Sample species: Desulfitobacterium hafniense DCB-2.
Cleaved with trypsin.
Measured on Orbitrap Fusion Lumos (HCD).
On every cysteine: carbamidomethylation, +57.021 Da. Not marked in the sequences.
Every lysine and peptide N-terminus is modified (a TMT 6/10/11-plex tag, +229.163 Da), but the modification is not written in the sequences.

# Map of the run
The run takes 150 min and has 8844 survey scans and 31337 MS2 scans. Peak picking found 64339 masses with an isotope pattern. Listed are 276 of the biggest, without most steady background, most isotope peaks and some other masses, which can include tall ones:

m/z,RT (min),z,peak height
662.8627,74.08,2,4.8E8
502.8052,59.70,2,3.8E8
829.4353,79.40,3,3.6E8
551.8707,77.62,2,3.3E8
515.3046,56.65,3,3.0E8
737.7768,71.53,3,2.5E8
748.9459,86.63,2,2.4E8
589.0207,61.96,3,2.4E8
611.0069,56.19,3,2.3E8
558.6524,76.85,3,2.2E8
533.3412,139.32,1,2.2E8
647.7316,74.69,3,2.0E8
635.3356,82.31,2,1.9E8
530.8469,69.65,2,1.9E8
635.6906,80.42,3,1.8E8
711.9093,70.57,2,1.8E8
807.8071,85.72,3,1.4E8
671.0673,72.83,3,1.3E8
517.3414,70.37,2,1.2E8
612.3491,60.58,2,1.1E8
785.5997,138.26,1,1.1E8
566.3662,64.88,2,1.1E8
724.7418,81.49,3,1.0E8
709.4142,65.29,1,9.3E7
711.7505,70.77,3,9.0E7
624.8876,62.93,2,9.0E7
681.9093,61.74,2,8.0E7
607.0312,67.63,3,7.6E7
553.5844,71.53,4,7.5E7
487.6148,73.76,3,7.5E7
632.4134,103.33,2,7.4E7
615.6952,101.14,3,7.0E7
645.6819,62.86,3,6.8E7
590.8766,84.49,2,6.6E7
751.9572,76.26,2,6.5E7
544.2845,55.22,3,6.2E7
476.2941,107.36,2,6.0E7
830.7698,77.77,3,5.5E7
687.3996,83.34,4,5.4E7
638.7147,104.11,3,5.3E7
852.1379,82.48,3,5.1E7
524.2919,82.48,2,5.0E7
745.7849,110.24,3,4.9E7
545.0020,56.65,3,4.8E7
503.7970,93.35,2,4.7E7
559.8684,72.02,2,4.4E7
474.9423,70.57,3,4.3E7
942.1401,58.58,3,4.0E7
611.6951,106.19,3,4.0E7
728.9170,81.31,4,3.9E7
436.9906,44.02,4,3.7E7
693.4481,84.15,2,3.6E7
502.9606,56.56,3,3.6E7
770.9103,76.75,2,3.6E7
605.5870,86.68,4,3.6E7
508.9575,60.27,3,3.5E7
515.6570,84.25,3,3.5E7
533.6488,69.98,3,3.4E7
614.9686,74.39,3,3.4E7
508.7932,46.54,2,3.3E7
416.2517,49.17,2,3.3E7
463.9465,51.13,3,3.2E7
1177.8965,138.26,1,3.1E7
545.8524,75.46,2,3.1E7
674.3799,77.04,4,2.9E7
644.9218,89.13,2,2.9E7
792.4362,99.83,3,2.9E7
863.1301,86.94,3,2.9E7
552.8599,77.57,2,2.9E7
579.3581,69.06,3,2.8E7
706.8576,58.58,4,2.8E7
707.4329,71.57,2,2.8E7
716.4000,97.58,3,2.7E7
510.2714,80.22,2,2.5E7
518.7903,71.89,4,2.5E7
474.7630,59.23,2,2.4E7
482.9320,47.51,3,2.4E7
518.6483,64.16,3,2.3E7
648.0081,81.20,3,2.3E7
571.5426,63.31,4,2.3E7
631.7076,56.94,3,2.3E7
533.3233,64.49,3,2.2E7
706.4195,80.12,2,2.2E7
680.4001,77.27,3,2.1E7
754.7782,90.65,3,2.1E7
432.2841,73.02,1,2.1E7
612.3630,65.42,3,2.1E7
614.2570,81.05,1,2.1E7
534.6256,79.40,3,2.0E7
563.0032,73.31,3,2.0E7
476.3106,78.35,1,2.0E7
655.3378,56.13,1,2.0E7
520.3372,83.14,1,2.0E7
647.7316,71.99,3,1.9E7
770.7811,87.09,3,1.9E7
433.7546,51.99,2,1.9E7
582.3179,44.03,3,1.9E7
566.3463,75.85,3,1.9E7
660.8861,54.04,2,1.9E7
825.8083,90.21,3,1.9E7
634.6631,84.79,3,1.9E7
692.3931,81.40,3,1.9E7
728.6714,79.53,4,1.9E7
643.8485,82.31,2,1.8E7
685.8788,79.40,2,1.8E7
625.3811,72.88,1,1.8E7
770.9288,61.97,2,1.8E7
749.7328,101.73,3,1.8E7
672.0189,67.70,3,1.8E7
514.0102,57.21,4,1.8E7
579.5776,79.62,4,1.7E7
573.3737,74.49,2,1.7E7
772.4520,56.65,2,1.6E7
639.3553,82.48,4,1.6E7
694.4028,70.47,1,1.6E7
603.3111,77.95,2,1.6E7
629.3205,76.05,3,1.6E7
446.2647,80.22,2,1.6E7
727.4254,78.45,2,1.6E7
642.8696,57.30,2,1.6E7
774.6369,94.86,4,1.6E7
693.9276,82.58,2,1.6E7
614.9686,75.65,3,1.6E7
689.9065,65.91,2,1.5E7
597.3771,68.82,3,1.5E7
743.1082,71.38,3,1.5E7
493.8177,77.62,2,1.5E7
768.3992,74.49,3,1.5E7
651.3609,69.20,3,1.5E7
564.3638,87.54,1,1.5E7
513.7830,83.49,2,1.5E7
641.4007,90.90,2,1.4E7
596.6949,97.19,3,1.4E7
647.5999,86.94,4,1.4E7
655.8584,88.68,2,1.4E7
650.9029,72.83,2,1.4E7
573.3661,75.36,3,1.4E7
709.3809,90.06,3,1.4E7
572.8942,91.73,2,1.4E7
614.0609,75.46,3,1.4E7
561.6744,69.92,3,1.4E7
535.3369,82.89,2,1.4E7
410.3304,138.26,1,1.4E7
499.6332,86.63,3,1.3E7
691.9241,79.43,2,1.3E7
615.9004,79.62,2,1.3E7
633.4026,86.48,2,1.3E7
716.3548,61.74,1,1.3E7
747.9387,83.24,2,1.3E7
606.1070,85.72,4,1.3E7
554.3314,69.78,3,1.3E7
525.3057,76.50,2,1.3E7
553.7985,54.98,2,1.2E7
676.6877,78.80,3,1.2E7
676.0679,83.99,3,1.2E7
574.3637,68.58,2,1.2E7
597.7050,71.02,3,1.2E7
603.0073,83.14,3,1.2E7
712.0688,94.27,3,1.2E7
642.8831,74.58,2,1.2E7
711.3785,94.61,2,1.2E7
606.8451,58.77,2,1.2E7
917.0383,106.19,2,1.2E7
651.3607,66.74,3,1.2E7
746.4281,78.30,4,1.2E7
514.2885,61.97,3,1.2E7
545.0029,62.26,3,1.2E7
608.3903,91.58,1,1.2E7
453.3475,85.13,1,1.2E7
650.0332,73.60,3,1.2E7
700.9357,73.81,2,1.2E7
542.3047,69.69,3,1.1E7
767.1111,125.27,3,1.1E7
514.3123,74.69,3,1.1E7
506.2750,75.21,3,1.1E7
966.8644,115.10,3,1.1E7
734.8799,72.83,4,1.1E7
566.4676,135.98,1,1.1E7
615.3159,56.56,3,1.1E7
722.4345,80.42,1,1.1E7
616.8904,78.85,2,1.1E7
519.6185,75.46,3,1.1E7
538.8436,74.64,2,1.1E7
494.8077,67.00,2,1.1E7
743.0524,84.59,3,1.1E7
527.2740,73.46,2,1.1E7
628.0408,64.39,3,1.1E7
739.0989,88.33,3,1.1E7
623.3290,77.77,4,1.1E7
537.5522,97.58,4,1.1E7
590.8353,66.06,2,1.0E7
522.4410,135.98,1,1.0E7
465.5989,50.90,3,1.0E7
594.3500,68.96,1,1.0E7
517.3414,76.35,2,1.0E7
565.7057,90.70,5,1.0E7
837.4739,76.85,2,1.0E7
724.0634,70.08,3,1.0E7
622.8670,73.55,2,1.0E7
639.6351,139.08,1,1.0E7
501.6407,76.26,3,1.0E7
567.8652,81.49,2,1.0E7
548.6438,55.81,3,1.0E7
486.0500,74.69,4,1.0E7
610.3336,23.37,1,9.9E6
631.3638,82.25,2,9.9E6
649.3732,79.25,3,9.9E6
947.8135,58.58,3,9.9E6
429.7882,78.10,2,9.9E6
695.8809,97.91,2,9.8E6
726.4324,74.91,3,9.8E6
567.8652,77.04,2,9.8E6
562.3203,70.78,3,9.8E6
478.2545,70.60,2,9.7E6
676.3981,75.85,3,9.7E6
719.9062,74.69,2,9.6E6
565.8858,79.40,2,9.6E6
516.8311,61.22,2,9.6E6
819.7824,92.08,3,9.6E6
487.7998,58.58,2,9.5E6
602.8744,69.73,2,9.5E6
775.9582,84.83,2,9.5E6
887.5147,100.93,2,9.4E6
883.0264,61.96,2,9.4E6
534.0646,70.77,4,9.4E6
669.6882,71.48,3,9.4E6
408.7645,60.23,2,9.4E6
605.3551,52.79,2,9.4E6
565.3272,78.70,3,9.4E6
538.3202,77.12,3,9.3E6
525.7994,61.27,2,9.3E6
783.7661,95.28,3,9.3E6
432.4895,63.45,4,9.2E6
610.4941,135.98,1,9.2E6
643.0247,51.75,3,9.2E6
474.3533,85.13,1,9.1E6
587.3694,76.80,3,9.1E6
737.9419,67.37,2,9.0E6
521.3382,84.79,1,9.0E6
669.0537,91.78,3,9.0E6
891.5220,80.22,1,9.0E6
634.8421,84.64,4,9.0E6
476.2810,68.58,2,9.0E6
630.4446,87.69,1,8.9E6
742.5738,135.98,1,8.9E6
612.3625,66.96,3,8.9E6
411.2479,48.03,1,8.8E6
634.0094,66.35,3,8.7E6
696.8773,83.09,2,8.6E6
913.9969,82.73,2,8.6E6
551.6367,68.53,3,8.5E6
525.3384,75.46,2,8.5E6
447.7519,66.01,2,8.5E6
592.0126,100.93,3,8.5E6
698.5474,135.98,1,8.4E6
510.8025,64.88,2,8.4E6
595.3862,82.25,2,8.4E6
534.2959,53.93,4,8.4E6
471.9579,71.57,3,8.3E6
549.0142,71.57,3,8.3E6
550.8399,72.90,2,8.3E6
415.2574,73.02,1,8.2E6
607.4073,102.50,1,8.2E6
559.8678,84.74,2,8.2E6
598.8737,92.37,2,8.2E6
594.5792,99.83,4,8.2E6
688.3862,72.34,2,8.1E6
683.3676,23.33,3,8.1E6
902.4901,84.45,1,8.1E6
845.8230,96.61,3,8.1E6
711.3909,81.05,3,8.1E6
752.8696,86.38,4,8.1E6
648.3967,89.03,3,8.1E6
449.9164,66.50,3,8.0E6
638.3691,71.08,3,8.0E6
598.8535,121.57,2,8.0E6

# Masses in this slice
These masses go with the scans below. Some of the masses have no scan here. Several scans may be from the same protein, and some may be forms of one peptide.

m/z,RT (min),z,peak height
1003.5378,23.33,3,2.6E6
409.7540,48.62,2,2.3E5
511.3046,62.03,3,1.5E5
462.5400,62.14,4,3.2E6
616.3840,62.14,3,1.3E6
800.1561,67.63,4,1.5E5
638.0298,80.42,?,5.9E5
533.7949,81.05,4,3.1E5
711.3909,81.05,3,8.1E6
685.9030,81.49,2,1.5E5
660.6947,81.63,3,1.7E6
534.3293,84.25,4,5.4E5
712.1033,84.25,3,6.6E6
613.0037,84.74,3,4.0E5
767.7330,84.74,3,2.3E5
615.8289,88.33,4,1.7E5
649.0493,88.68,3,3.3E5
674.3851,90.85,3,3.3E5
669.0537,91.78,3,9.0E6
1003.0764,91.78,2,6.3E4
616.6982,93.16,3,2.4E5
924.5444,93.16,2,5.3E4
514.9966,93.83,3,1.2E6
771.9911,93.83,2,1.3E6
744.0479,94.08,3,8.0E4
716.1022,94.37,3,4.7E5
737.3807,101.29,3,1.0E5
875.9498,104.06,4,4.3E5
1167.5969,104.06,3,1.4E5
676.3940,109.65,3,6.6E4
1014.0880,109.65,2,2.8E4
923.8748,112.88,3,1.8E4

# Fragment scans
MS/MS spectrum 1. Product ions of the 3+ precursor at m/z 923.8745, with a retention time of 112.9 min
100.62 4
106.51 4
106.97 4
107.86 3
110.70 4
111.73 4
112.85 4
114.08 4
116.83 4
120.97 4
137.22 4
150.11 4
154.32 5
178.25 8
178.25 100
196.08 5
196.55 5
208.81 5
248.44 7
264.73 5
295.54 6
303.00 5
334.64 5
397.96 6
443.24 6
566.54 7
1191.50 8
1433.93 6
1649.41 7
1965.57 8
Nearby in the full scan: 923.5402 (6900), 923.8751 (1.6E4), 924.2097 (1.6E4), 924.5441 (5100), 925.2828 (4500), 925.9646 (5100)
Top hit: no reliable match

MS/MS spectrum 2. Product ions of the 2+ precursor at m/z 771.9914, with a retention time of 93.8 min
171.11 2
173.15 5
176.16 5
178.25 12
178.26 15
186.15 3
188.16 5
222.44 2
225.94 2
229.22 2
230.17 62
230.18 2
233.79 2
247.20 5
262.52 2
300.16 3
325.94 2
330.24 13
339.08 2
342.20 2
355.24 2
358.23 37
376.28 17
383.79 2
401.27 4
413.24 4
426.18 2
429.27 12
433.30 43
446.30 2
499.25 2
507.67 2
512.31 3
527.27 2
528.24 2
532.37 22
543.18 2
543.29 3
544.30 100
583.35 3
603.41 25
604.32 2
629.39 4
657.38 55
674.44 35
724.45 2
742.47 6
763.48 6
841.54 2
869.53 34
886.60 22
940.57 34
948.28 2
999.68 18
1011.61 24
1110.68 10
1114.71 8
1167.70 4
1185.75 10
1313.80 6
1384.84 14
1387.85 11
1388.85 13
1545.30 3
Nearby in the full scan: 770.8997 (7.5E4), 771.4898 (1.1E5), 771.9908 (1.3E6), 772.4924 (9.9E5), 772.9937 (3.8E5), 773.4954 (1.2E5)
Top hit: QADIIVAAVGK - confident, 99%
From: Bifunctional protein FolD 2 (folD2, Q24UZ7)
Identified fragments: b3 at 544.30, whole tag at 230.17, b4 at 657.38, y2 at 433.30, b1 at 358.23, y5 at 674.44, b7 at 940.57, b6 at 869.53, y4 at 603.41, b8 at 1011.61, y3 at 532.37, y7 at 886.60, y8 at 999.68, y1 at 376.28, a1 at 330.24, b2 at 429.27, b9 at 1110.68, y10 at 1185.75, y9 at 1114.71, p-NH3++ at 763.48, a2 at 401.27, a4 at 629.39, b10 at 1167.70, int(ADII) at 413.24, int(ADI) at 300.16, a6 at 841.54, b3-NH3 at 527.27, int(IVAA) at 355.24, int(DII) at 342.20, int(VA) at 171.11

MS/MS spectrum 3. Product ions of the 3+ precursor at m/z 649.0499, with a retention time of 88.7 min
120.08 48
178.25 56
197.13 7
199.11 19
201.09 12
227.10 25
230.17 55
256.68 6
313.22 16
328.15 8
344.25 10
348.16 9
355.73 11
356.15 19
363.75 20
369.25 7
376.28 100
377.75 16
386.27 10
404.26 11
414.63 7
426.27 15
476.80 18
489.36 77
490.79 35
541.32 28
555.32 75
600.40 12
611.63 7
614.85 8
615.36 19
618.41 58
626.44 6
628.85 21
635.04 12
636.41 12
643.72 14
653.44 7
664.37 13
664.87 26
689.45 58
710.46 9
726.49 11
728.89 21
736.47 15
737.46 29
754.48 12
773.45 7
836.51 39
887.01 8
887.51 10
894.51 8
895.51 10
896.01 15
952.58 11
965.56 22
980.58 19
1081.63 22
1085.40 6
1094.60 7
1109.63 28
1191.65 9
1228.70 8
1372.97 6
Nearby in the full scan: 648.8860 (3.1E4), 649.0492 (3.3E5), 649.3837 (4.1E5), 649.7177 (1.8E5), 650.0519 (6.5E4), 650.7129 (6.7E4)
Top hit: RGPLTPEEFAEIK - confident, 99%
From: Metal dependent phosphohydrolase (Dhaf_3336, B8G2K4)
Identified fragments: y1 at 376.28, y2 at 489.36, b8++ at 555.32, y3 at 618.41, y4 at 689.45, whole tag at 230.17, imm(F) at 120.08, y5 at 836.51, b7++ at 490.79, b5-NH3 at 737.46, b8 at 1109.63, int(PE) at 227.10, a8 at 1081.63, y6 at 965.56, b11++ at 728.89, b9++ at 628.85, int(TP) at 199.11, b7 at 980.58, int(PEE) at 356.15, b5++ at 377.75, b5-H2O at 736.47, b6++ at 426.27, b10++ at 664.37, b4-NH3 at 636.41, y3-H2O at 600.40, b5 at 754.48, int(AE) at 201.09, a5 at 726.49, a7 at 952.58, b1 at 386.27, y8 at 1191.65, int(EFA) at 348.16, int(TPE) at 328.15, b4 at 653.44, y7 at 1094.60

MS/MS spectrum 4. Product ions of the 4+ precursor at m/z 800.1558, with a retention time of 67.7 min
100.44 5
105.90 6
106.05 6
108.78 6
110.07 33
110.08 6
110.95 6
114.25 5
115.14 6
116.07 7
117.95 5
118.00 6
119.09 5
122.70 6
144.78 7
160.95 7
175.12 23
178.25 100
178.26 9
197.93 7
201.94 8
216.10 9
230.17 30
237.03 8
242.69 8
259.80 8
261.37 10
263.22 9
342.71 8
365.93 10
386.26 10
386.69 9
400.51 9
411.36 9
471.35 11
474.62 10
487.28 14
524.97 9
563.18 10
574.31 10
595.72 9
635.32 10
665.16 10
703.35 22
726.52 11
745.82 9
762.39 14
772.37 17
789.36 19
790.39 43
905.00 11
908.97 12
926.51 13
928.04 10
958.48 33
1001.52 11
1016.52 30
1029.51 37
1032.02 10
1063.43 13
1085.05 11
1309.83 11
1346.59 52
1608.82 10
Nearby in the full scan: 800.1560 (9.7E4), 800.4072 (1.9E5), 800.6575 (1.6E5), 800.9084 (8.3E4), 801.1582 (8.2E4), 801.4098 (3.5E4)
Top hit: EQSESPAAHSQLKPSVNCPLCEDR - confident, 99%
From: IstB domain protein ATP-binding protein (Dhaf_2785, B8FX90)
Identified fragments: y11 at 1346.59, b5 at 790.39, b8 at 1029.51, imm(H) at 110.07, b7 at 958.48, whole tag at 230.17, y15++ at 1016.52, y1 at 175.12, b4 at 703.35, y6 at 789.36, b5-H2O at 772.37, a5 at 762.39, b2 at 487.28, b13++ at 926.51, y8 at 1063.43, y13++ at 908.97, int(LK) at 471.35, a8 at 1001.52, y16++ at 1085.05, b3 at 574.31, int(QS) at 216.10

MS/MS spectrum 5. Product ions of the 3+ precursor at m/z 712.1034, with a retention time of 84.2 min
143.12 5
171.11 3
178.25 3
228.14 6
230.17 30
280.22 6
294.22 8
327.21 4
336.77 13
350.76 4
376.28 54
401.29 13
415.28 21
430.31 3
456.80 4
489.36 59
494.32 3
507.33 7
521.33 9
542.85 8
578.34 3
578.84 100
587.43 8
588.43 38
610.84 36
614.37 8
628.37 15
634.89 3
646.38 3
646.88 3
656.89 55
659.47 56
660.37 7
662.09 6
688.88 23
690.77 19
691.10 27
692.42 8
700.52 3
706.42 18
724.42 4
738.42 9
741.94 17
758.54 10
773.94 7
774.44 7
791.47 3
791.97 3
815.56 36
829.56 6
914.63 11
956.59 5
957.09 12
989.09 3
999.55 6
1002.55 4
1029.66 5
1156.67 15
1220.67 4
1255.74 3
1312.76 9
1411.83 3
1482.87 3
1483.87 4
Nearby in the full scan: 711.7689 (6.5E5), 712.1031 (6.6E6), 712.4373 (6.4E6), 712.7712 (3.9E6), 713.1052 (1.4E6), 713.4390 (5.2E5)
Top hit: KIEM[+15.9949]EDVGVAVIK - confident, 99%
From: Oxidoreductase domain protein (Dhaf_4503, B8FWK6)
Identified fragments: y2 at 489.36, y4 at 659.47, y1 at 376.28, y3 at 588.43, b6++ at 610.84, y6 at 815.56, whole tag at 230.17, p-CH4SO+++ isotope at 691.10, b8++ at 688.88, b3++ at 415.28, p-CH4SO+++ at 690.77, p-NH3+++ at 706.42, b6-CH4SO at 1156.67, y7 at 914.63, y5 at 758.54, b8-CH4SO at 1312.76, b9++ at 738.42, b1++ at 294.22, b1 at 587.43, y12++ at 774.44, b7++ at 660.37, b10++ at 773.94, b3 at 829.56, int(GVA) at 228.14, y8 at 1029.66, int(VA-CO) at 143.12, y12-CH4SO at 1483.87, b2++ at 350.76, b6 at 1220.67, int(VGVA) at 327.21, b2 at 700.52, int(VA) at 171.11, b9-CH4SO at 1411.83, b7-CH4SO at 1255.74, b10-CH4SO at 1482.87

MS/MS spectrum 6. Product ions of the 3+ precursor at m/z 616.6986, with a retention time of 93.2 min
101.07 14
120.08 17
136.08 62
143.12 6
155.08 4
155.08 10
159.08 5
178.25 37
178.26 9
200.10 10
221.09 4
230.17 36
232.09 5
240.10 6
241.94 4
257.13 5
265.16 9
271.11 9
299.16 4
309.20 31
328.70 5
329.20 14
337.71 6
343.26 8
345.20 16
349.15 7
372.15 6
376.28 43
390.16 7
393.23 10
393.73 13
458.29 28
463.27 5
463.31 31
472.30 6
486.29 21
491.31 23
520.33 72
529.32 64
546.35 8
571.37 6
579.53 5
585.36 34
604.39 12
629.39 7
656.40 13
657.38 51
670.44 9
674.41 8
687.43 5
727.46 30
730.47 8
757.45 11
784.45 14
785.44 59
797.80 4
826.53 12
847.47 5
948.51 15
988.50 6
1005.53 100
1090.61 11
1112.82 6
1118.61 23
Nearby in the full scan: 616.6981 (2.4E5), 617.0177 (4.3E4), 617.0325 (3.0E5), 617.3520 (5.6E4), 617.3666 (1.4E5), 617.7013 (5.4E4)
Top hit: DLAQQYGILPGSK - confident, 99%
From: Ribonucleoside-diphosphate reductase (Dhaf_0267, B8G0R6)
Identified fragments: b7 at 1005.53, y3 at 520.33, b3 at 529.32, imm(Y) at 136.08, b5 at 785.44, b4 at 657.38, y1 at 376.28, whole tag at 230.17, y4++ at 309.20, y2 at 463.31, b2 at 458.29, b8 at 1118.61, b1 at 345.20, b6 at 948.51, imm(Q) at 101.07, y6-NH3 at 826.53, a5 at 757.45, a8 at 1090.61, int(AQ) at 200.10, int(PG) at 155.08, y5 at 730.47, int(QYG) at 349.15, a4 at 629.39, b7-NH3 at 988.50, int(QQ) at 257.13, int(YG) at 221.09
Probable co-eluting peptide: AGGAVAQAFDQIDK (3+), giving b4 at 486.29, y2 at 491.31, b5 at 585.36, y3 at 604.39, b6 at 656.40, b7 at 784.45

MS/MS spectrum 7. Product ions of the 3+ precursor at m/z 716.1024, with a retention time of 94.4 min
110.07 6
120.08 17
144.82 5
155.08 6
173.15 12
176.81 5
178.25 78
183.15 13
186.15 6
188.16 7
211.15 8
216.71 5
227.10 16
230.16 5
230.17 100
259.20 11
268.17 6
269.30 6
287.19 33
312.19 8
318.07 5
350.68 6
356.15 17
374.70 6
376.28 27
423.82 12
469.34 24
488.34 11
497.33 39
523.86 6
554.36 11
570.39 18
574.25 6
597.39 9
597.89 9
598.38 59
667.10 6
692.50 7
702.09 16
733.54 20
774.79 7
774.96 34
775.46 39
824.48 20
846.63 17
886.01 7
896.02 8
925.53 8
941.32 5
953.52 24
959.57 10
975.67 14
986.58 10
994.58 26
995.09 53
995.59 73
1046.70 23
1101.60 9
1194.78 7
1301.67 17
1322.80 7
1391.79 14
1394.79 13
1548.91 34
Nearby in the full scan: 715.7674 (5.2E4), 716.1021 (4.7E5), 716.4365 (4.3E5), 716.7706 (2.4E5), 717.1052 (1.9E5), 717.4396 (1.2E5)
Top hit: GPLTPEEFAEIKK - confident, 99%
From: Metal dependent phosphohydrolase (Dhaf_3336, B8G2K4)
Identified fragments: whole tag at 230.17, b4 at 598.38, b3 at 497.33, y9++ isotope at 775.46, y9++ at 774.96, y9 at 1548.91, b1 at 287.19, y1 at 376.28, b7 at 953.52, a3 at 469.34, y5 at 1046.70, b6 at 824.48, y2 at 733.54, a4 at 570.39, y3 at 846.63, imm(F) at 120.08, int(PEE) at 356.15, y4 at 975.67, y3++ at 423.82, a1 at 259.20, y4++ at 488.34, y6++ isotope at 597.89, y6++ at 597.39, a7 at 925.53, int(PLT) at 312.19, b12++ at 886.01, int(PEEFA) at 574.25, y5++ at 523.86

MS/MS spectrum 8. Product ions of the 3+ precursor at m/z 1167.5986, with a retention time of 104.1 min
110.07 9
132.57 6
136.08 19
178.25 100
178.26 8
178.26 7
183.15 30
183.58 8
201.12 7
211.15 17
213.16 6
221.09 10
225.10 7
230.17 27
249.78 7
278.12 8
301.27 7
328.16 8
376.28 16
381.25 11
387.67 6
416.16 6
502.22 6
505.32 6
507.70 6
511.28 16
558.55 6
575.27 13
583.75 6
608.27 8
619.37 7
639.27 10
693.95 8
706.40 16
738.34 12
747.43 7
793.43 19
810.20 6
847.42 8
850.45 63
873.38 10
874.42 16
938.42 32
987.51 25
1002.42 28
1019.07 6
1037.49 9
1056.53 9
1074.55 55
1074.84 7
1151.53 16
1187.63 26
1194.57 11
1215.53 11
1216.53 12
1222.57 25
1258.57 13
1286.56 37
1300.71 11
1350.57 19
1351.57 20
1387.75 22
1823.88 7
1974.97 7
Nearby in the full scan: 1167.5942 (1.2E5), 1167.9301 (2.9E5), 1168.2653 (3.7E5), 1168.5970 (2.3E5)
Top hit: M[+15.9949]M[+15.9949]DYAEYGGAPLLGVNGISIISHGSSNEK - confident, 99%
From: Phosphate acyltransferase (plsX, B8FRS7)
Identified fragments: y6 at 850.45, y8 at 1074.55, b10-CH4SO at 1286.56, b6-CH4SO at 938.42, b6 at 1002.42, whole tag at 230.17, y9 at 1187.63, y7 at 987.51, y11 at 1387.75, b10 isotope at 1351.57, imm(Y) at 136.08, y5 at 793.43, b10 at 1350.57, y4 at 706.40, y1 at 376.28, b3-CH4SO at 575.27, b4-CH4SO at 738.34, b9-CH4SO isotope at 1216.53, int(PLLG) at 381.25, y10 at 1300.71, b9-CH4SO at 1215.53, b3 at 639.27, b5 at 873.38, imm(H) at 110.07, y8-H2O at 1056.53, int(GVNG) at 328.16, int(YGG) at 278.12, y3 at 619.37, y18-NH3++ at 1019.07, y2 at 505.32

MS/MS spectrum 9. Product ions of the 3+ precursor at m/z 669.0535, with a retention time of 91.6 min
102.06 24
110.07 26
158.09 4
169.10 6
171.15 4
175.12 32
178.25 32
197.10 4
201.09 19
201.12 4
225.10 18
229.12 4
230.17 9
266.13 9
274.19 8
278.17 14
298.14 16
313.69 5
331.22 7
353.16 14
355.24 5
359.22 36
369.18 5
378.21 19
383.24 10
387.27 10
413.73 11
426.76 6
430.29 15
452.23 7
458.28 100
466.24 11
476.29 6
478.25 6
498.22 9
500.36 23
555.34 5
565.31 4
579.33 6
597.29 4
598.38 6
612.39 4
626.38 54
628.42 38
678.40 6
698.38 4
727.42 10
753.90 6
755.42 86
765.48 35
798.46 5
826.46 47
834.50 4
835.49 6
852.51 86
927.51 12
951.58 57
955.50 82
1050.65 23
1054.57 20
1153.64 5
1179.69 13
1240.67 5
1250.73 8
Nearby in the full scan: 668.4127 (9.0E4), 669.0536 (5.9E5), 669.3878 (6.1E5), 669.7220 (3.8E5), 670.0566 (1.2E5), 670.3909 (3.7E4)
Top hit: EVPAEAEVVSHQLLVR - confident, 99%
From: Proline--tRNA ligase (proS, B8FR28)
Identified fragments: b2 at 458.28, y7 at 852.51, b5 at 755.42, b7 at 955.50, y8 at 951.58, b4 at 626.38, b6 at 826.46, y5 at 628.42, b1 at 359.22, y6 at 765.48, y1 at 175.12, imm(H) at 110.07, imm(E) at 102.06, y9 at 1050.65, y4 at 500.36, b8 at 1054.57, int(AE) at 201.09, int(SH) at 225.10, int(PAE) at 298.14, a2 at 430.29, int(SHQ) at 353.16, y10 at 1179.69, a7 at 927.51, int(SHQL) at 466.24, y6++ at 383.24, y3 at 387.27, a5 at 727.42, whole tag at 230.17, int(HQ) at 266.13, int(PAEAE) at 498.22, y11 at 1250.73, y2 at 274.19, a1 at 331.22, int(VSHQ) at 452.23, y8++ at 476.29, y7++ at 426.76, a4 at 598.38, y7-NH3 at 835.49, int(PA) at 169.10, a6 at 798.46, b9 at 1153.64, b10 at 1240.67, int(QLL) at 355.24, b3 at 555.34, int(PAEA) at 369.18, int(EV-CO) at 201.12, y1-NH3 at 158.09, y7-H2O at 834.50, int(EV) at 229.12, int(SH-CO) at 197.10, int(PAEAEV) at 597.29

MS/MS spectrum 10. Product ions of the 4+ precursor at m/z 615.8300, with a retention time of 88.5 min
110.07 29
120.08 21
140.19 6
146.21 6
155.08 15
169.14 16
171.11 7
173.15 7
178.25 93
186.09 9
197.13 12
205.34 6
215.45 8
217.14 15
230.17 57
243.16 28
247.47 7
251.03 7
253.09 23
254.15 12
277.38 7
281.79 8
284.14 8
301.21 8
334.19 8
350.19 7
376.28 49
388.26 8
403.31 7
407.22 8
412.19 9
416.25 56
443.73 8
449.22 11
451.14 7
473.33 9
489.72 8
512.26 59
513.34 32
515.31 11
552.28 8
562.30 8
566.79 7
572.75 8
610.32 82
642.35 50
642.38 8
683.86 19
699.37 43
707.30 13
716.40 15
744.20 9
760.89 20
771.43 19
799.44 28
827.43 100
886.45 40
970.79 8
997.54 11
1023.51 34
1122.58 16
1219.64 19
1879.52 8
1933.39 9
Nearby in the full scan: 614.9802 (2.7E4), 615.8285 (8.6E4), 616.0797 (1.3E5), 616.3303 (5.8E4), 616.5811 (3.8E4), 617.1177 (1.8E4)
Top hit: WPEGQIGPFPVHDEEHK - confident, 99%
From: Uroporphyrinogen-III decarboxylase-like protein (Dhaf_2125, B8FS23)
Identified fragments: b5 at 827.43, y8++ at 610.32, y6++ at 512.26, whole tag at 230.17, b1 at 416.25, b3 at 642.35, y1 at 376.28, b4 at 699.37, y5 at 886.45, y6 at 1023.51, y2 at 513.34, imm(H) at 110.07, a5 at 799.44, int(HD) at 253.09, imm(F) at 120.08, y11++ at 760.89, y8 at 1219.64, y4 at 771.43, y9++ at 683.86, int(PV-CO) at 169.14, y7 at 1122.58, int(GP) at 155.08, int(PVHDEE) at 707.30, int(PV) at 197.13, b7 at 997.54, int(PVHD) at 449.22, int(PEGQ) at 412.19, int(GQ) at 186.09, int(PVH) at 334.19, y3 at 642.38, y8+++ at 407.22, a1 at 388.26, y5++ at 443.73, int(IG) at 171.11

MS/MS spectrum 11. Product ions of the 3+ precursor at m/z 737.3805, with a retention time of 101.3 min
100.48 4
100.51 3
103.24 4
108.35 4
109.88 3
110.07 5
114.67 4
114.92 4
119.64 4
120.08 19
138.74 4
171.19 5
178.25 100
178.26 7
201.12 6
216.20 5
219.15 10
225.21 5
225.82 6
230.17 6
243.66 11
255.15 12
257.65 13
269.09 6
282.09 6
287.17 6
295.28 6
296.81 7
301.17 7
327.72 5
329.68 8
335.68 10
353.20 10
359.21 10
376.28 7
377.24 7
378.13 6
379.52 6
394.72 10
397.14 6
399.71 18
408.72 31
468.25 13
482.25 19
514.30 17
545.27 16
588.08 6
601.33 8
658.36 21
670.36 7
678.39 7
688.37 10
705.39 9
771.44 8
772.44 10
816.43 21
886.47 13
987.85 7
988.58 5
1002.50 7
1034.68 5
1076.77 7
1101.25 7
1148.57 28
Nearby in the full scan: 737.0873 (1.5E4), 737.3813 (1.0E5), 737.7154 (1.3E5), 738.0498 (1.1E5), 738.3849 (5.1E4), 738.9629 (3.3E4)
Top hit: FHSSQFVFDDIIGESPR - confident, 99%
From: PAS modulated sigma54 specific transcriptional regulator, Fis family (Dhaf_2866, B8FXH0)
Identified fragments: b5++ at 408.72, y10 at 1148.57, b5 at 816.43, y6 at 658.36, imm(F) at 120.08, b6++ at 482.25, b5-H2O++ at 399.71, b2 at 514.30, y5 at 545.27, y8 at 886.47, b2++ at 257.65, y2-NH3 at 255.15, b4 at 688.37, b4-H2O++ at 335.68, y3 at 359.21, y6++ at 329.68, b3 at 601.33, y7 at 771.44, b4-H2O at 670.36, b3++ at 301.17, b1 at 377.24, whole tag at 230.17, int(FDD) at 378.13, imm(H) at 110.07

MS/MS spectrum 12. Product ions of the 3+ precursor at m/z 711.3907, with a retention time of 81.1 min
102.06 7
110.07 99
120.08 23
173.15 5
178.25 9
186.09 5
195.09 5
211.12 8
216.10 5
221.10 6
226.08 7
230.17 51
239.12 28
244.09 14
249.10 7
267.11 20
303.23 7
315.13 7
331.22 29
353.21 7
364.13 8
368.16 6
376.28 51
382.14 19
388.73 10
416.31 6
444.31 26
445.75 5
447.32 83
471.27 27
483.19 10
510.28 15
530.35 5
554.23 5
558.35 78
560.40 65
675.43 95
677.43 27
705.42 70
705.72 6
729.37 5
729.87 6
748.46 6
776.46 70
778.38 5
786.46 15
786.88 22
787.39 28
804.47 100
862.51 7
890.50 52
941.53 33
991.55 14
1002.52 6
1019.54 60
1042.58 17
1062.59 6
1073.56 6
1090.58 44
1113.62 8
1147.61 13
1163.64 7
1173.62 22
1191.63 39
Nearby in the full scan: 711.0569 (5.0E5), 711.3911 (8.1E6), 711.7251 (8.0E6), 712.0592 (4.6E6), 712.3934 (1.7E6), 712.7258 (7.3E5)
Top hit: TINFANEATHEDIAK - confident, 99%
From: Ribonucleoside-diphosphate reductase (Dhaf_0267, B8G0R6)
Identified fragments: y5 at 804.47, imm(H) at 110.07, y4 at 675.43, y2 at 447.32, b3 at 558.35, b4 at 705.42, b5 at 776.46, y3 at 560.40, b7 at 1019.54, b6 at 890.50, y1 at 376.28, whole tag at 230.17, b8 at 1090.58, b9 at 1191.63, y6 at 941.53, b1 at 331.22, int(TH) at 239.12, b12++ isotope at 787.39, y6++ at 471.27, a4 at 677.43, b2 at 444.31, imm(F) at 120.08, b12++ at 786.88, b9-H2O at 1173.62, int(HE) at 267.11, int(HED) at 382.14, y7 at 1042.58, y5-H2O at 786.46, int(NE) at 244.09, a7 at 991.55, int(THED) at 483.19, int(TH-CO) at 211.12, y8 at 1113.62, int(HED-H2O) at 364.13, a9 at 1163.64, int(ANE) at 315.13, a6 at 862.51, a1 at 303.23, int(HE-H2O) at 249.10, imm(E) at 102.06, int(NE-H2O) at 226.08, b11++ isotope at 729.87, a5 at 748.46, a2 at 416.31, int(THE) at 368.16, p-NH3+++ at 705.72, a8 at 1062.59, b7-NH3 at 1002.52, b8-NH3 at 1073.56, int(TH-H2O) at 221.10, b12-NH3++ at 778.38, a3 at 530.35, b11++ at 729.37, int(AN) at 186.09, int(NE-CO) at 216.10

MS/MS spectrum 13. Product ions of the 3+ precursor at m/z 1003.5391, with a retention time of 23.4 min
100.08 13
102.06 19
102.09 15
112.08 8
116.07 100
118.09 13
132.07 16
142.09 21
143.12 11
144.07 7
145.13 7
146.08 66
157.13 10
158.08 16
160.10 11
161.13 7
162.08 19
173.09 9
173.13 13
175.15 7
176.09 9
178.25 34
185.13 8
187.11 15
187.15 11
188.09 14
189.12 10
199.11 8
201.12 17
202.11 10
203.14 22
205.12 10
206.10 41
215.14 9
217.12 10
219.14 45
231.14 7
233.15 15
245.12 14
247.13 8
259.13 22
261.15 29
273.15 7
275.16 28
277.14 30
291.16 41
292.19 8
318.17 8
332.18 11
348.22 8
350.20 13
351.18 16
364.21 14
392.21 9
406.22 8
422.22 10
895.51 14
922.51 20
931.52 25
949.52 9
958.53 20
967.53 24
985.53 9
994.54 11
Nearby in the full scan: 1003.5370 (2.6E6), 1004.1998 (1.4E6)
Top hit: no confident match

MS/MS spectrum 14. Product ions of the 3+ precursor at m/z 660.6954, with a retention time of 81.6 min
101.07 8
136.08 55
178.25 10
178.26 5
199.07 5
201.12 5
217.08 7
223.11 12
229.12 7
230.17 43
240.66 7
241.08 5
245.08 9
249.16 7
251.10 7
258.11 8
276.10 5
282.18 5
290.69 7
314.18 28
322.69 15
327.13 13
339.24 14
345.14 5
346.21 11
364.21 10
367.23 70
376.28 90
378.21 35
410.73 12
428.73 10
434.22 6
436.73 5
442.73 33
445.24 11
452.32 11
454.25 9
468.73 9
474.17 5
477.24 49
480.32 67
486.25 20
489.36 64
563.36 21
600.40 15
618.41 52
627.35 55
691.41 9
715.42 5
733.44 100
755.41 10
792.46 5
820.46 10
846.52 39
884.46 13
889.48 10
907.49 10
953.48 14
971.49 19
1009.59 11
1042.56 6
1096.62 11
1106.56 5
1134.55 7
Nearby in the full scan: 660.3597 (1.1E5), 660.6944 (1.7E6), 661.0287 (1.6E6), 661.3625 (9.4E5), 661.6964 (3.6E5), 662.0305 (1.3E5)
Top hit: HIM[+15.9949]QESYLDELK - confident, 99%
From: IstB domain protein ATP-binding protein (Dhaf_2785, B8FX90)
Identified fragments: y4 at 733.44, y1 at 376.28, b1 at 367.23, b2 at 480.32, y2 at 489.36, imm(Y) at 136.08, b3 at 627.35, y3 at 618.41, b6-H2O++ at 477.24, whole tag at 230.17, y5 at 846.52, b4++ at 378.21, b5++ at 442.73, b3++ at 314.18, b3-CH4SO at 563.36, b6++ at 486.25, b6 at 971.49, y3-H2O at 600.40, b6-H2O at 953.48, a1 at 339.24, b5 at 884.46, int(QES-H2O) at 327.13, int(SY-CO) at 223.11, y6 at 1009.59, a2 at 452.32, y7 at 1096.62, b4 at 755.41, b6-CH4SO at 907.49, b5-CH4SO at 820.46, int(DE) at 245.08, b4-CH4SO at 691.41, imm(Q) at 101.07, int(QE) at 258.11, int(ES) at 217.08, int(LD) at 229.12, b7 at 1134.55, b2++ at 240.66, int(SY) at 251.10, b5-NH3++ at 434.22, int(QES) at 345.14, y4-H2O at 715.42, a7 at 1106.56, int(M[+15.9949]Q) at 276.10, int(LD-CO) at 201.12, int(ES-H2O) at 199.07

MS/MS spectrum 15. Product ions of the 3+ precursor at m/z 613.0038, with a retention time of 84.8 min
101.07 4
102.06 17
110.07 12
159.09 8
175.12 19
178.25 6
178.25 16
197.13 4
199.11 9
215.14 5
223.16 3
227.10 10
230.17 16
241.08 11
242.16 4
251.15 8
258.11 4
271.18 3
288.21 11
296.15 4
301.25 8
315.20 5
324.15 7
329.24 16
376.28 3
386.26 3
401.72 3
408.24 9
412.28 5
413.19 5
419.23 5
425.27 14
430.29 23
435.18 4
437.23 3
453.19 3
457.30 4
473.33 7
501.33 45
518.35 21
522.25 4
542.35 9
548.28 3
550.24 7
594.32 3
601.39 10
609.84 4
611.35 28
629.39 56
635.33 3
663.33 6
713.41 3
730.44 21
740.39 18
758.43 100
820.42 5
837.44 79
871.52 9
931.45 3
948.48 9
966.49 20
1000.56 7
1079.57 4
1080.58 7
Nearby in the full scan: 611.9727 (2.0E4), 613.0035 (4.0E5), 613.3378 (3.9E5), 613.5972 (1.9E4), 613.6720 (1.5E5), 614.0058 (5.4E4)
Top hit: VTAQEIEPEWHIR - confident, 99%
From: Ribonucleoside-diphosphate reductase (Dhaf_0267, B8G0R6)
Identified fragments: b5 at 758.43, y6 at 837.44, b4 at 629.39, b3 at 501.33, y4 at 611.35, b2 at 430.29, a5 at 730.44, y7 at 966.49, y1 at 175.12, y5 at 740.39, imm(E) at 102.06, b1 at 329.24, whole tag at 230.17, y3 at 425.27, imm(H) at 110.07, y2 at 288.21, int(EP) at 227.10, a4 at 601.39, b6 at 871.52, y3-NH3 at 408.24, int(EP-CO) at 199.11, y7-H2O at 948.48, imm(W) at 159.09, a1 at 301.25, int(HI) at 251.15, a3 at 473.33, int(PEWH) at 550.24, b8-NH3 at 1080.58, b7 at 1000.56, int(WH) at 324.15, int(PEWHI) at 663.33, y6++ at 419.23, y6-NH3 at 820.42, b2-H2O at 412.28, int(PEW) at 413.19, int(WH-CO) at 296.15, y8 at 1079.57, imm(Q) at 101.07, int(EWH-H2O) at 435.18, int(QE) at 258.11, int(EWH) at 453.19, int(WHI) at 437.23, int(HI-CO) at 223.16, y4-NH3 at 594.32, y2-NH3 at 271.18

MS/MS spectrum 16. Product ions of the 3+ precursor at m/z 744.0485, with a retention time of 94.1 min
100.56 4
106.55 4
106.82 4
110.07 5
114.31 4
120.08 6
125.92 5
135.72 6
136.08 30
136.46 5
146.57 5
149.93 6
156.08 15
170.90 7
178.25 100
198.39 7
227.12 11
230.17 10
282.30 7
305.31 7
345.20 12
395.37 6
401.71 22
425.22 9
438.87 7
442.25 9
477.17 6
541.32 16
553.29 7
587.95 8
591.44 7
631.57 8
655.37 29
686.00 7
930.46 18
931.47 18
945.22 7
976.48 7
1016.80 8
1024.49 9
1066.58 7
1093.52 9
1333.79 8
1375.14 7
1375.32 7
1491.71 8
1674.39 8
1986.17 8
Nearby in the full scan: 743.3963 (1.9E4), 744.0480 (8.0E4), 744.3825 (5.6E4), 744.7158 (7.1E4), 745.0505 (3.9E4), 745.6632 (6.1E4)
Top hit: DPVNM[+15.9949]AGYVAQNVLTGQAH - fairly confident, 90%
From: FAD-dependent pyridine nucleotide-disulphide oxidoreductase (Dhaf_1505, B8FP32)
Identified fragments: imm(Y) at 136.08, b4 at 655.37, b7 isotope at 931.47, b7 at 930.46, b3 at 541.32, y1 at 156.08, b1 at 345.20, y2 at 227.12, whole tag at 230.17, b8 at 1093.52, b2 at 442.25, imm(H) at 110.07

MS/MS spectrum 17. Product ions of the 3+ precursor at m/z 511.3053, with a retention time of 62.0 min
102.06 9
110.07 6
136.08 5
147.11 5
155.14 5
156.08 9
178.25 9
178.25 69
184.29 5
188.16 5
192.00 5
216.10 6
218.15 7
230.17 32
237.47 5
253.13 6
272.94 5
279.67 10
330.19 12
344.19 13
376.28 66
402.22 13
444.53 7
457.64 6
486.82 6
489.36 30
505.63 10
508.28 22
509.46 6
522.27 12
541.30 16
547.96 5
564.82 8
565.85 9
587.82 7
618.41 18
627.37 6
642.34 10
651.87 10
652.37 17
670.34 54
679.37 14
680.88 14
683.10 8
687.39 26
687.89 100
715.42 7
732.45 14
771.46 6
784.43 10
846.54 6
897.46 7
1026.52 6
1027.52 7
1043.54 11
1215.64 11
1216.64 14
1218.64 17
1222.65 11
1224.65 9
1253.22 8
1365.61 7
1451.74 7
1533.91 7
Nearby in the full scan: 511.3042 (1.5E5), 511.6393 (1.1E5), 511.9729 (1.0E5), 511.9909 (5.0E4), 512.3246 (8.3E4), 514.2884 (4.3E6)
Top hit: GDREINEIK - confident, 99%
From: Proline--tRNA ligase (proS, B8FR28)
Identified fragments: y1 at 376.28, b4-NH3 at 670.34, whole tag at 230.17, y2 at 489.36, y3 at 618.41, b3-NH3 at 541.30, y4 at 732.45, b4++ at 344.19, b2 at 402.22, b7++ at 522.27, b7 at 1043.54, p-NH3+++ at 505.63, b3++ at 279.67, imm(E) at 102.06, y7++ at 565.85, y4-NH3 at 715.42, b7-NH3 isotope at 1027.52, b6-NH3 at 897.46, b7-NH3 at 1026.52

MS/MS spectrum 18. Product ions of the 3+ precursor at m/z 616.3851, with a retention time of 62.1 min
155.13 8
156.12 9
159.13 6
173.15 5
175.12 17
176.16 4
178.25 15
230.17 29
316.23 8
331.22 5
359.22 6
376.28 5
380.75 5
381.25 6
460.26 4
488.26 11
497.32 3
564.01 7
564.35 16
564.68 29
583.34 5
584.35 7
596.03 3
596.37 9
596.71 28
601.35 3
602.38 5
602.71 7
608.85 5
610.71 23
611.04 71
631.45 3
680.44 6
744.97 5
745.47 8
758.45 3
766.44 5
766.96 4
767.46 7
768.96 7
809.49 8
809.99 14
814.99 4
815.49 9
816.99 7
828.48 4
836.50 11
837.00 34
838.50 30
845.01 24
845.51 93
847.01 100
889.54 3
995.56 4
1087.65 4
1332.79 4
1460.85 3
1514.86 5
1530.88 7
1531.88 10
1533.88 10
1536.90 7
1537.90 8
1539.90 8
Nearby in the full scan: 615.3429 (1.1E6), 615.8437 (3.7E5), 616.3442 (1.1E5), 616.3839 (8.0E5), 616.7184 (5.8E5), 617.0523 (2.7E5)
Top hit: EEIKEEVKR - confident, 99%
From: Bifunctional protein FolD 2 (folD2, Q24UZ7)
Identified fragments: whole tag at 230.17, p-NH3+++ at 610.71, y1 at 175.12, b2 at 488.26, y8++ isotope at 745.47, y3++ at 316.23, y7++ at 680.44, b1 at 359.22, y4++ at 380.75, a1 at 331.22, b6++ at 608.85, y8++ at 744.97, b5 at 1087.65, a2 at 460.26, y5 at 889.54, b3 at 601.35, y3 at 631.45

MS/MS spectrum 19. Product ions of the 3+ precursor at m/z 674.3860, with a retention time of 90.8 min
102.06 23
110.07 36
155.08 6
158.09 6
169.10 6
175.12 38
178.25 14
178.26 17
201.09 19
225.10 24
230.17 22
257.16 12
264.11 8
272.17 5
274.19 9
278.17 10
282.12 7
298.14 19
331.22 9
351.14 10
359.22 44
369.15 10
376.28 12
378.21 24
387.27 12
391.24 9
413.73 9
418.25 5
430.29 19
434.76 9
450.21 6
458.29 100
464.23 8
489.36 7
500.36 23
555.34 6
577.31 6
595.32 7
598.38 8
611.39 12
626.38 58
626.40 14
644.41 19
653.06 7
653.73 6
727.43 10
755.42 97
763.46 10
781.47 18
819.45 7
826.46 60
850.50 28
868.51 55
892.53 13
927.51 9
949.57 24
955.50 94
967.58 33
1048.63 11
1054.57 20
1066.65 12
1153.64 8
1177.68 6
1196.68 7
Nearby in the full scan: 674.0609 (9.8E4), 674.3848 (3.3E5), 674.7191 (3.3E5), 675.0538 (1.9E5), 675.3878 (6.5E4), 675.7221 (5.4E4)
Relative to scan 9, this peptide measures about 16.00 Da heavier. Shared peaks include that scan's b6, b7, b8, b9, y1, y2, y3 and y4. Shifted by that mass, divided by the ion's charge: that scan's y6 to 781.47, y6++ to 391.24, y7 to 868.51, y7++ to 434.76, y8 to 967.58.
Top hit: EVPAEAEVVSH[+15.9949]QLLVR - tentative, 50%; or another sequence or form - tentative, 50%
From: Proline--tRNA ligase (proS, B8FR28), if the peptide is right
Identified fragments: b2 at 458.29, b5 at 755.42, b7 at 955.50, b6 at 826.46, b4 at 626.38, y7 at 868.51, b1 at 359.22, y1 at 175.12, imm(H) at 110.07, y8 at 967.58, y7-H2O at 850.50, y8-H2O at 949.57, imm(E) at 102.06, y4 at 500.36, whole tag at 230.17, b8 at 1054.57, int(PAE) at 298.14, int(AE) at 201.09, a2 at 430.29, y6 at 781.47, y9 at 1066.65, y5-NH3 at 611.39, y3 at 387.27, y2-NH3 at 257.16, y9-H2O at 1048.63, int(SH[+15.9949]Q) at 369.15, int(SH[+15.9949]Q-H2O) at 351.14, a5 at 727.43, a1 at 331.22, a7 at 927.51, y2 at 274.19, y6++ at 391.24, y7++ at 434.76, a4 at 598.38, b9 at 1153.64, int(H[+15.9949]Q) at 282.12, y10-H2O at 1177.68, b3 at 555.34, y1-NH3 at 158.09, int(PA) at 169.10

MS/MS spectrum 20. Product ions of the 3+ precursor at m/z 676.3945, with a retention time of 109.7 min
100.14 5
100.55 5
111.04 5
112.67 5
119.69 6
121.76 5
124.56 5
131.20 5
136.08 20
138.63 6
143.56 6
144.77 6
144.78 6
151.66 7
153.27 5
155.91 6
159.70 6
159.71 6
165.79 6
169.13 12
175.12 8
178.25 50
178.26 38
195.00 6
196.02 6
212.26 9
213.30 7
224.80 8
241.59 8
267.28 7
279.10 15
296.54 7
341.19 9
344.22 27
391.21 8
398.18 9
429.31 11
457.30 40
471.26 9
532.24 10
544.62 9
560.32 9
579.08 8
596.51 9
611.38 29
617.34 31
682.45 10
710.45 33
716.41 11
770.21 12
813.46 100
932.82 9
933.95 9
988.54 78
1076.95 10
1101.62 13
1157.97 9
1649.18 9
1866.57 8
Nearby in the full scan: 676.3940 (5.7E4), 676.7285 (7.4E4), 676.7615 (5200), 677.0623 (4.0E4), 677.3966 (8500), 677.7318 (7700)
Top hit: NIPGVYDIIPVGSQGIR - confident, 99%
From: PurM-like N-terminal domain-containing protein (Dhaf_3890, B8FSB8)
Identified fragments: y8 at 813.46, b7 at 988.54, b2 at 457.30, b5 at 710.45, y6 at 617.34, b4 at 611.38, b1 at 344.22, imm(Y) at 136.08, int(YD) at 279.10, b8 at 1101.62, y7 at 716.41, a2 at 429.31, int(PGVYD) at 532.24, a5 at 682.45, int(PVGS) at 341.19, y5 at 560.32, y1 at 175.12

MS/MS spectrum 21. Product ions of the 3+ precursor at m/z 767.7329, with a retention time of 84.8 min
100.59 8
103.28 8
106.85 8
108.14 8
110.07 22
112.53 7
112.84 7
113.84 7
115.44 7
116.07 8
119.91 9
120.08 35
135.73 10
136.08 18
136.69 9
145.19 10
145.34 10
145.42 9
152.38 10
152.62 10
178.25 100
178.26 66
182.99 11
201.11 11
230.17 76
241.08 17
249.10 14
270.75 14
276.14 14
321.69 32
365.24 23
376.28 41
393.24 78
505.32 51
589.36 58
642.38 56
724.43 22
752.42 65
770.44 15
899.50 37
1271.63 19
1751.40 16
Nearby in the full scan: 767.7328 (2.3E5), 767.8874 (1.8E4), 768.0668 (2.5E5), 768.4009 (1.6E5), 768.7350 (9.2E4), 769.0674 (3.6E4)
Top hit: YPVYFQEDM[+15.9949]LQHEK - confident, 99%
From: Cys-tRNA(Pro)/Cys-tRNA(Cys) deacylase (Dhaf_4879, B8G0D7)
Identified fragments: b1 at 393.24, whole tag at 230.17, b4 at 752.42, b3 at 589.36, y3 at 642.38, y2 at 505.32, y1 at 376.28, b5 at 899.50, imm(F) at 120.08, y3++ at 321.69, a1 at 365.24, a4 at 724.43, imm(H) at 110.07, b8 at 1271.63, imm(Y) at 136.08, y4 at 770.44, int(FQ) at 276.14

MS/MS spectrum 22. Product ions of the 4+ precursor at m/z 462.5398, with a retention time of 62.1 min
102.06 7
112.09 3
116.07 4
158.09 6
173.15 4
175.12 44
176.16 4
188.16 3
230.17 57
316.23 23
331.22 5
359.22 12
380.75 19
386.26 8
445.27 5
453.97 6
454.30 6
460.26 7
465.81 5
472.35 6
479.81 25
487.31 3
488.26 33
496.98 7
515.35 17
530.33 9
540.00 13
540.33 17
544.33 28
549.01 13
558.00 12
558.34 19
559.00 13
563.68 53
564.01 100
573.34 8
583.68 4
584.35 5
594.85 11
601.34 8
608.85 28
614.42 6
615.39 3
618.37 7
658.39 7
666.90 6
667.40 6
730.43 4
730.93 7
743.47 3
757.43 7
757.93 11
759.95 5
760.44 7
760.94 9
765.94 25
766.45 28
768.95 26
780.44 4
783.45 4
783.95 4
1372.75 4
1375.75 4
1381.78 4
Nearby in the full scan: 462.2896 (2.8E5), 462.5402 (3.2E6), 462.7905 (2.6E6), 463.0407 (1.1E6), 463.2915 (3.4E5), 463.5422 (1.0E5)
Same neutral mass as scan 18, in a different charge state and at about the same time. Shared peaks include scan 18's b1, b2, b3, b6++, y1, y3++ and y4++.
Top hit: EEIKEEVKR - confident, 99%
From: Bifunctional protein FolD 2 (folD2, Q24UZ7)
Identified fragments: whole tag at 230.17, y1 at 175.12, b2 at 488.26, b6++ at 608.85, b5++ at 544.33, b4++ at 479.81, y3++ at 316.23, y4++ at 380.75, y2-NH3 at 515.35, b1 at 359.22, b3 at 601.34, imm(E) at 102.06, b7++ at 658.39, a2 at 460.26, y8+++ at 496.98, y1-NH3 at 158.09, y7+++ isotope at 454.30, y7+++ at 453.97, y3-NH3 at 614.42, y5++ at 445.27, a1 at 331.22, y4-NH3 at 743.47, imm(R-NH3) at 112.09, y6-NH3++ at 615.39

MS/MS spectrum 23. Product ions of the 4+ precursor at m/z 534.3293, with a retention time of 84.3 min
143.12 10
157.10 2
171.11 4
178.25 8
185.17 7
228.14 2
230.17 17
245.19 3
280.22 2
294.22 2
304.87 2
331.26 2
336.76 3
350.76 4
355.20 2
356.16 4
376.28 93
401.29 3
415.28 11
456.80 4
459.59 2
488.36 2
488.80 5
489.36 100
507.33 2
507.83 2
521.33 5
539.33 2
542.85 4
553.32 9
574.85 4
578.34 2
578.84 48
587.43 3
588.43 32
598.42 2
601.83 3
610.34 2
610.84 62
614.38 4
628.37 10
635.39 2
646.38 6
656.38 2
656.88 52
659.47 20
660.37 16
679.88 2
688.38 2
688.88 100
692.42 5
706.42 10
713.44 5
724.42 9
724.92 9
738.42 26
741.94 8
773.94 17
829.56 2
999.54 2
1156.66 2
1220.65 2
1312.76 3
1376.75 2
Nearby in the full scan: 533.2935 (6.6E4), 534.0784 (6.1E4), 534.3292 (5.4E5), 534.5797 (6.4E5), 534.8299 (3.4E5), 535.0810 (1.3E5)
The same neutral mass as scan 5, at another charge and at about the same time. Shared peaks include scan 5's b7++, b8++, b9++, b10++, y1, y2, y3 and y4.
Top hit: KIEM[+15.9949]EDVGVAVIK - confident, 99%
From: Oxidoreductase domain protein (Dhaf_4503, B8FWK6)
Identified fragments: y2 at 489.36, b8++ at 688.88, y1 at 376.28, b6++ at 610.84, y3 at 588.43, b9++ at 738.42, y4 at 659.47, b10++ at 773.94, whole tag at 230.17, b7++ at 660.37, b3++ at 415.28, int(VA-CO) at 143.12, b5++ at 553.32, b4++ at 488.80, int(VA) at 171.11, b2++ at 350.76, b8-CH4SO at 1312.76, b6-H2O++ at 601.83, b1 at 587.43, y2++ at 245.19, b1++ at 294.22, b8 at 1376.75, b8-H2O++ at 679.88, b3 at 829.56, b6-CH4SO at 1156.66, int(VG) at 157.10, int(GVA) at 228.14

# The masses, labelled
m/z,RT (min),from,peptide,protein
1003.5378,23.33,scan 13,not assigned,-
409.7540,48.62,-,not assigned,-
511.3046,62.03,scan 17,GDREINEIK,proS
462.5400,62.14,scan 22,EEIKEEVKR,folD2
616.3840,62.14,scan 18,EEIKEEVKR,folD2
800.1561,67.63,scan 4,EQSESPAAHSQLKPSVNCPLCEDR,IstB domain protein ATP-binding protein (B8FX90)
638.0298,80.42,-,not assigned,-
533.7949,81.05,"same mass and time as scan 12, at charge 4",TINFANEATHEDIAK,Ribonucleoside-diphosphate reductase (B8G0R6)
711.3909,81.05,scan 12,TINFANEATHEDIAK,Ribonucleoside-diphosphate reductase (B8G0R6)
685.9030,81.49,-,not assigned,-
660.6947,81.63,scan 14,HIM[+15.9949]QESYLDELK,IstB domain protein ATP-binding protein (B8FX90)
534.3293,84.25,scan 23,KIEM[+15.9949]EDVGVAVIK,Oxidoreductase domain protein (B8FWK6)
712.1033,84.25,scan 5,KIEM[+15.9949]EDVGVAVIK,Oxidoreductase domain protein (B8FWK6)
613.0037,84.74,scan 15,VTAQEIEPEWHIR,Ribonucleoside-diphosphate reductase (B8G0R6)
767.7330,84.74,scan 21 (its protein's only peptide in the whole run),YPVYFQEDM[+15.9949]LQHEK,Cys-tRNA(Pro)/Cys-tRNA(Cys) deacylase (B8G0D7) (rests on one peptide)
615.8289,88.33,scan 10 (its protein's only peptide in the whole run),WPEGQIGPFPVHDEEHK,Uroporphyrinogen-III decarboxylase-like protein (B8FS23) (rests on one peptide)
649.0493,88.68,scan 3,RGPLTPEEFAEIK,Metal dependent phosphohydrolase (B8G2K4)
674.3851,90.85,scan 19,EVPAEAEVVSH[+15.9949]QLLVR (uncertain),"proS, if the peptide is right"
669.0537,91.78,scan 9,EVPAEAEVVSHQLLVR,proS
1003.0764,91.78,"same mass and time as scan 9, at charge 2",EVPAEAEVVSHQLLVR,proS
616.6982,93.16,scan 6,DLAQQYGILPGSK,Ribonucleoside-diphosphate reductase (B8G0R6)
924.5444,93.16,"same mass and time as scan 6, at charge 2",DLAQQYGILPGSK,Ribonucleoside-diphosphate reductase (B8G0R6)
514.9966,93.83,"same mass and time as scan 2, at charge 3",QADIIVAAVGK,folD2
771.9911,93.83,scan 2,QADIIVAAVGK,folD2
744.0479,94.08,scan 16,DPVNM[+15.9949]AGYVAQNVLTGQAH,FAD-dependent pyridine nucleotide-disulphide oxidoreductase (B8FP32)
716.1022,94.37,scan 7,GPLTPEEFAEIKK,Metal dependent phosphohydrolase (B8G2K4)
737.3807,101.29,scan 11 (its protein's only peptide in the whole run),FHSSQFVFDDIIGESPR,"PAS modulated sigma54 specific transcriptional regulator, Fis family (B8FXH0) (rests on one peptide)"
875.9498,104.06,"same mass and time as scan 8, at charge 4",M[+15.9949]M[+15.9949]DYAEYGGAPLLGVNGISIISHGSSNEK,plsX
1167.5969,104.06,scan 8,M[+15.9949]M[+15.9949]DYAEYGGAPLLGVNGISIISHGSSNEK,plsX
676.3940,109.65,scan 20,NIPGVYDIIPVGSQGIR,PurM-like N-terminal domain-containing protein (B8FSB8)
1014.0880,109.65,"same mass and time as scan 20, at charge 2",NIPGVYDIIPVGSQGIR,PurM-like N-terminal domain-containing protein (B8FSB8)
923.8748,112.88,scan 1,not assigned,-

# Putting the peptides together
- Scans 2, 18 and 22: 2 peptides of Bifunctional protein FolD 2 (folD2, Q24UZ7). These scans cover residues 16-24 and 200-210 of its 284 residues.
- Scans 3 and 7: 2 peptides of Metal dependent phosphohydrolase (Dhaf_3336, B8G2K4). These scans cover residues 179-192 of its 356 residues.
- Scans 4 and 14: 2 peptides of IstB domain protein ATP-binding protein (Dhaf_2785, B8FX90). These scans cover residues 6-17 and 21-44 of its 275 residues.
- Scans 6, 12 and 15: 3 peptides of Ribonucleoside-diphosphate reductase (Dhaf_0267, B8G0R6). These scans cover residues 467-479, 875-887 and 903-917 of its 1153 residues.
- Scans 9 and 17: 2 peptides of Proline--tRNA ligase (proS, B8FR28). These scans cover residues 13-28 and 297-305 of its 575 residues. Scan 19 may belong here too.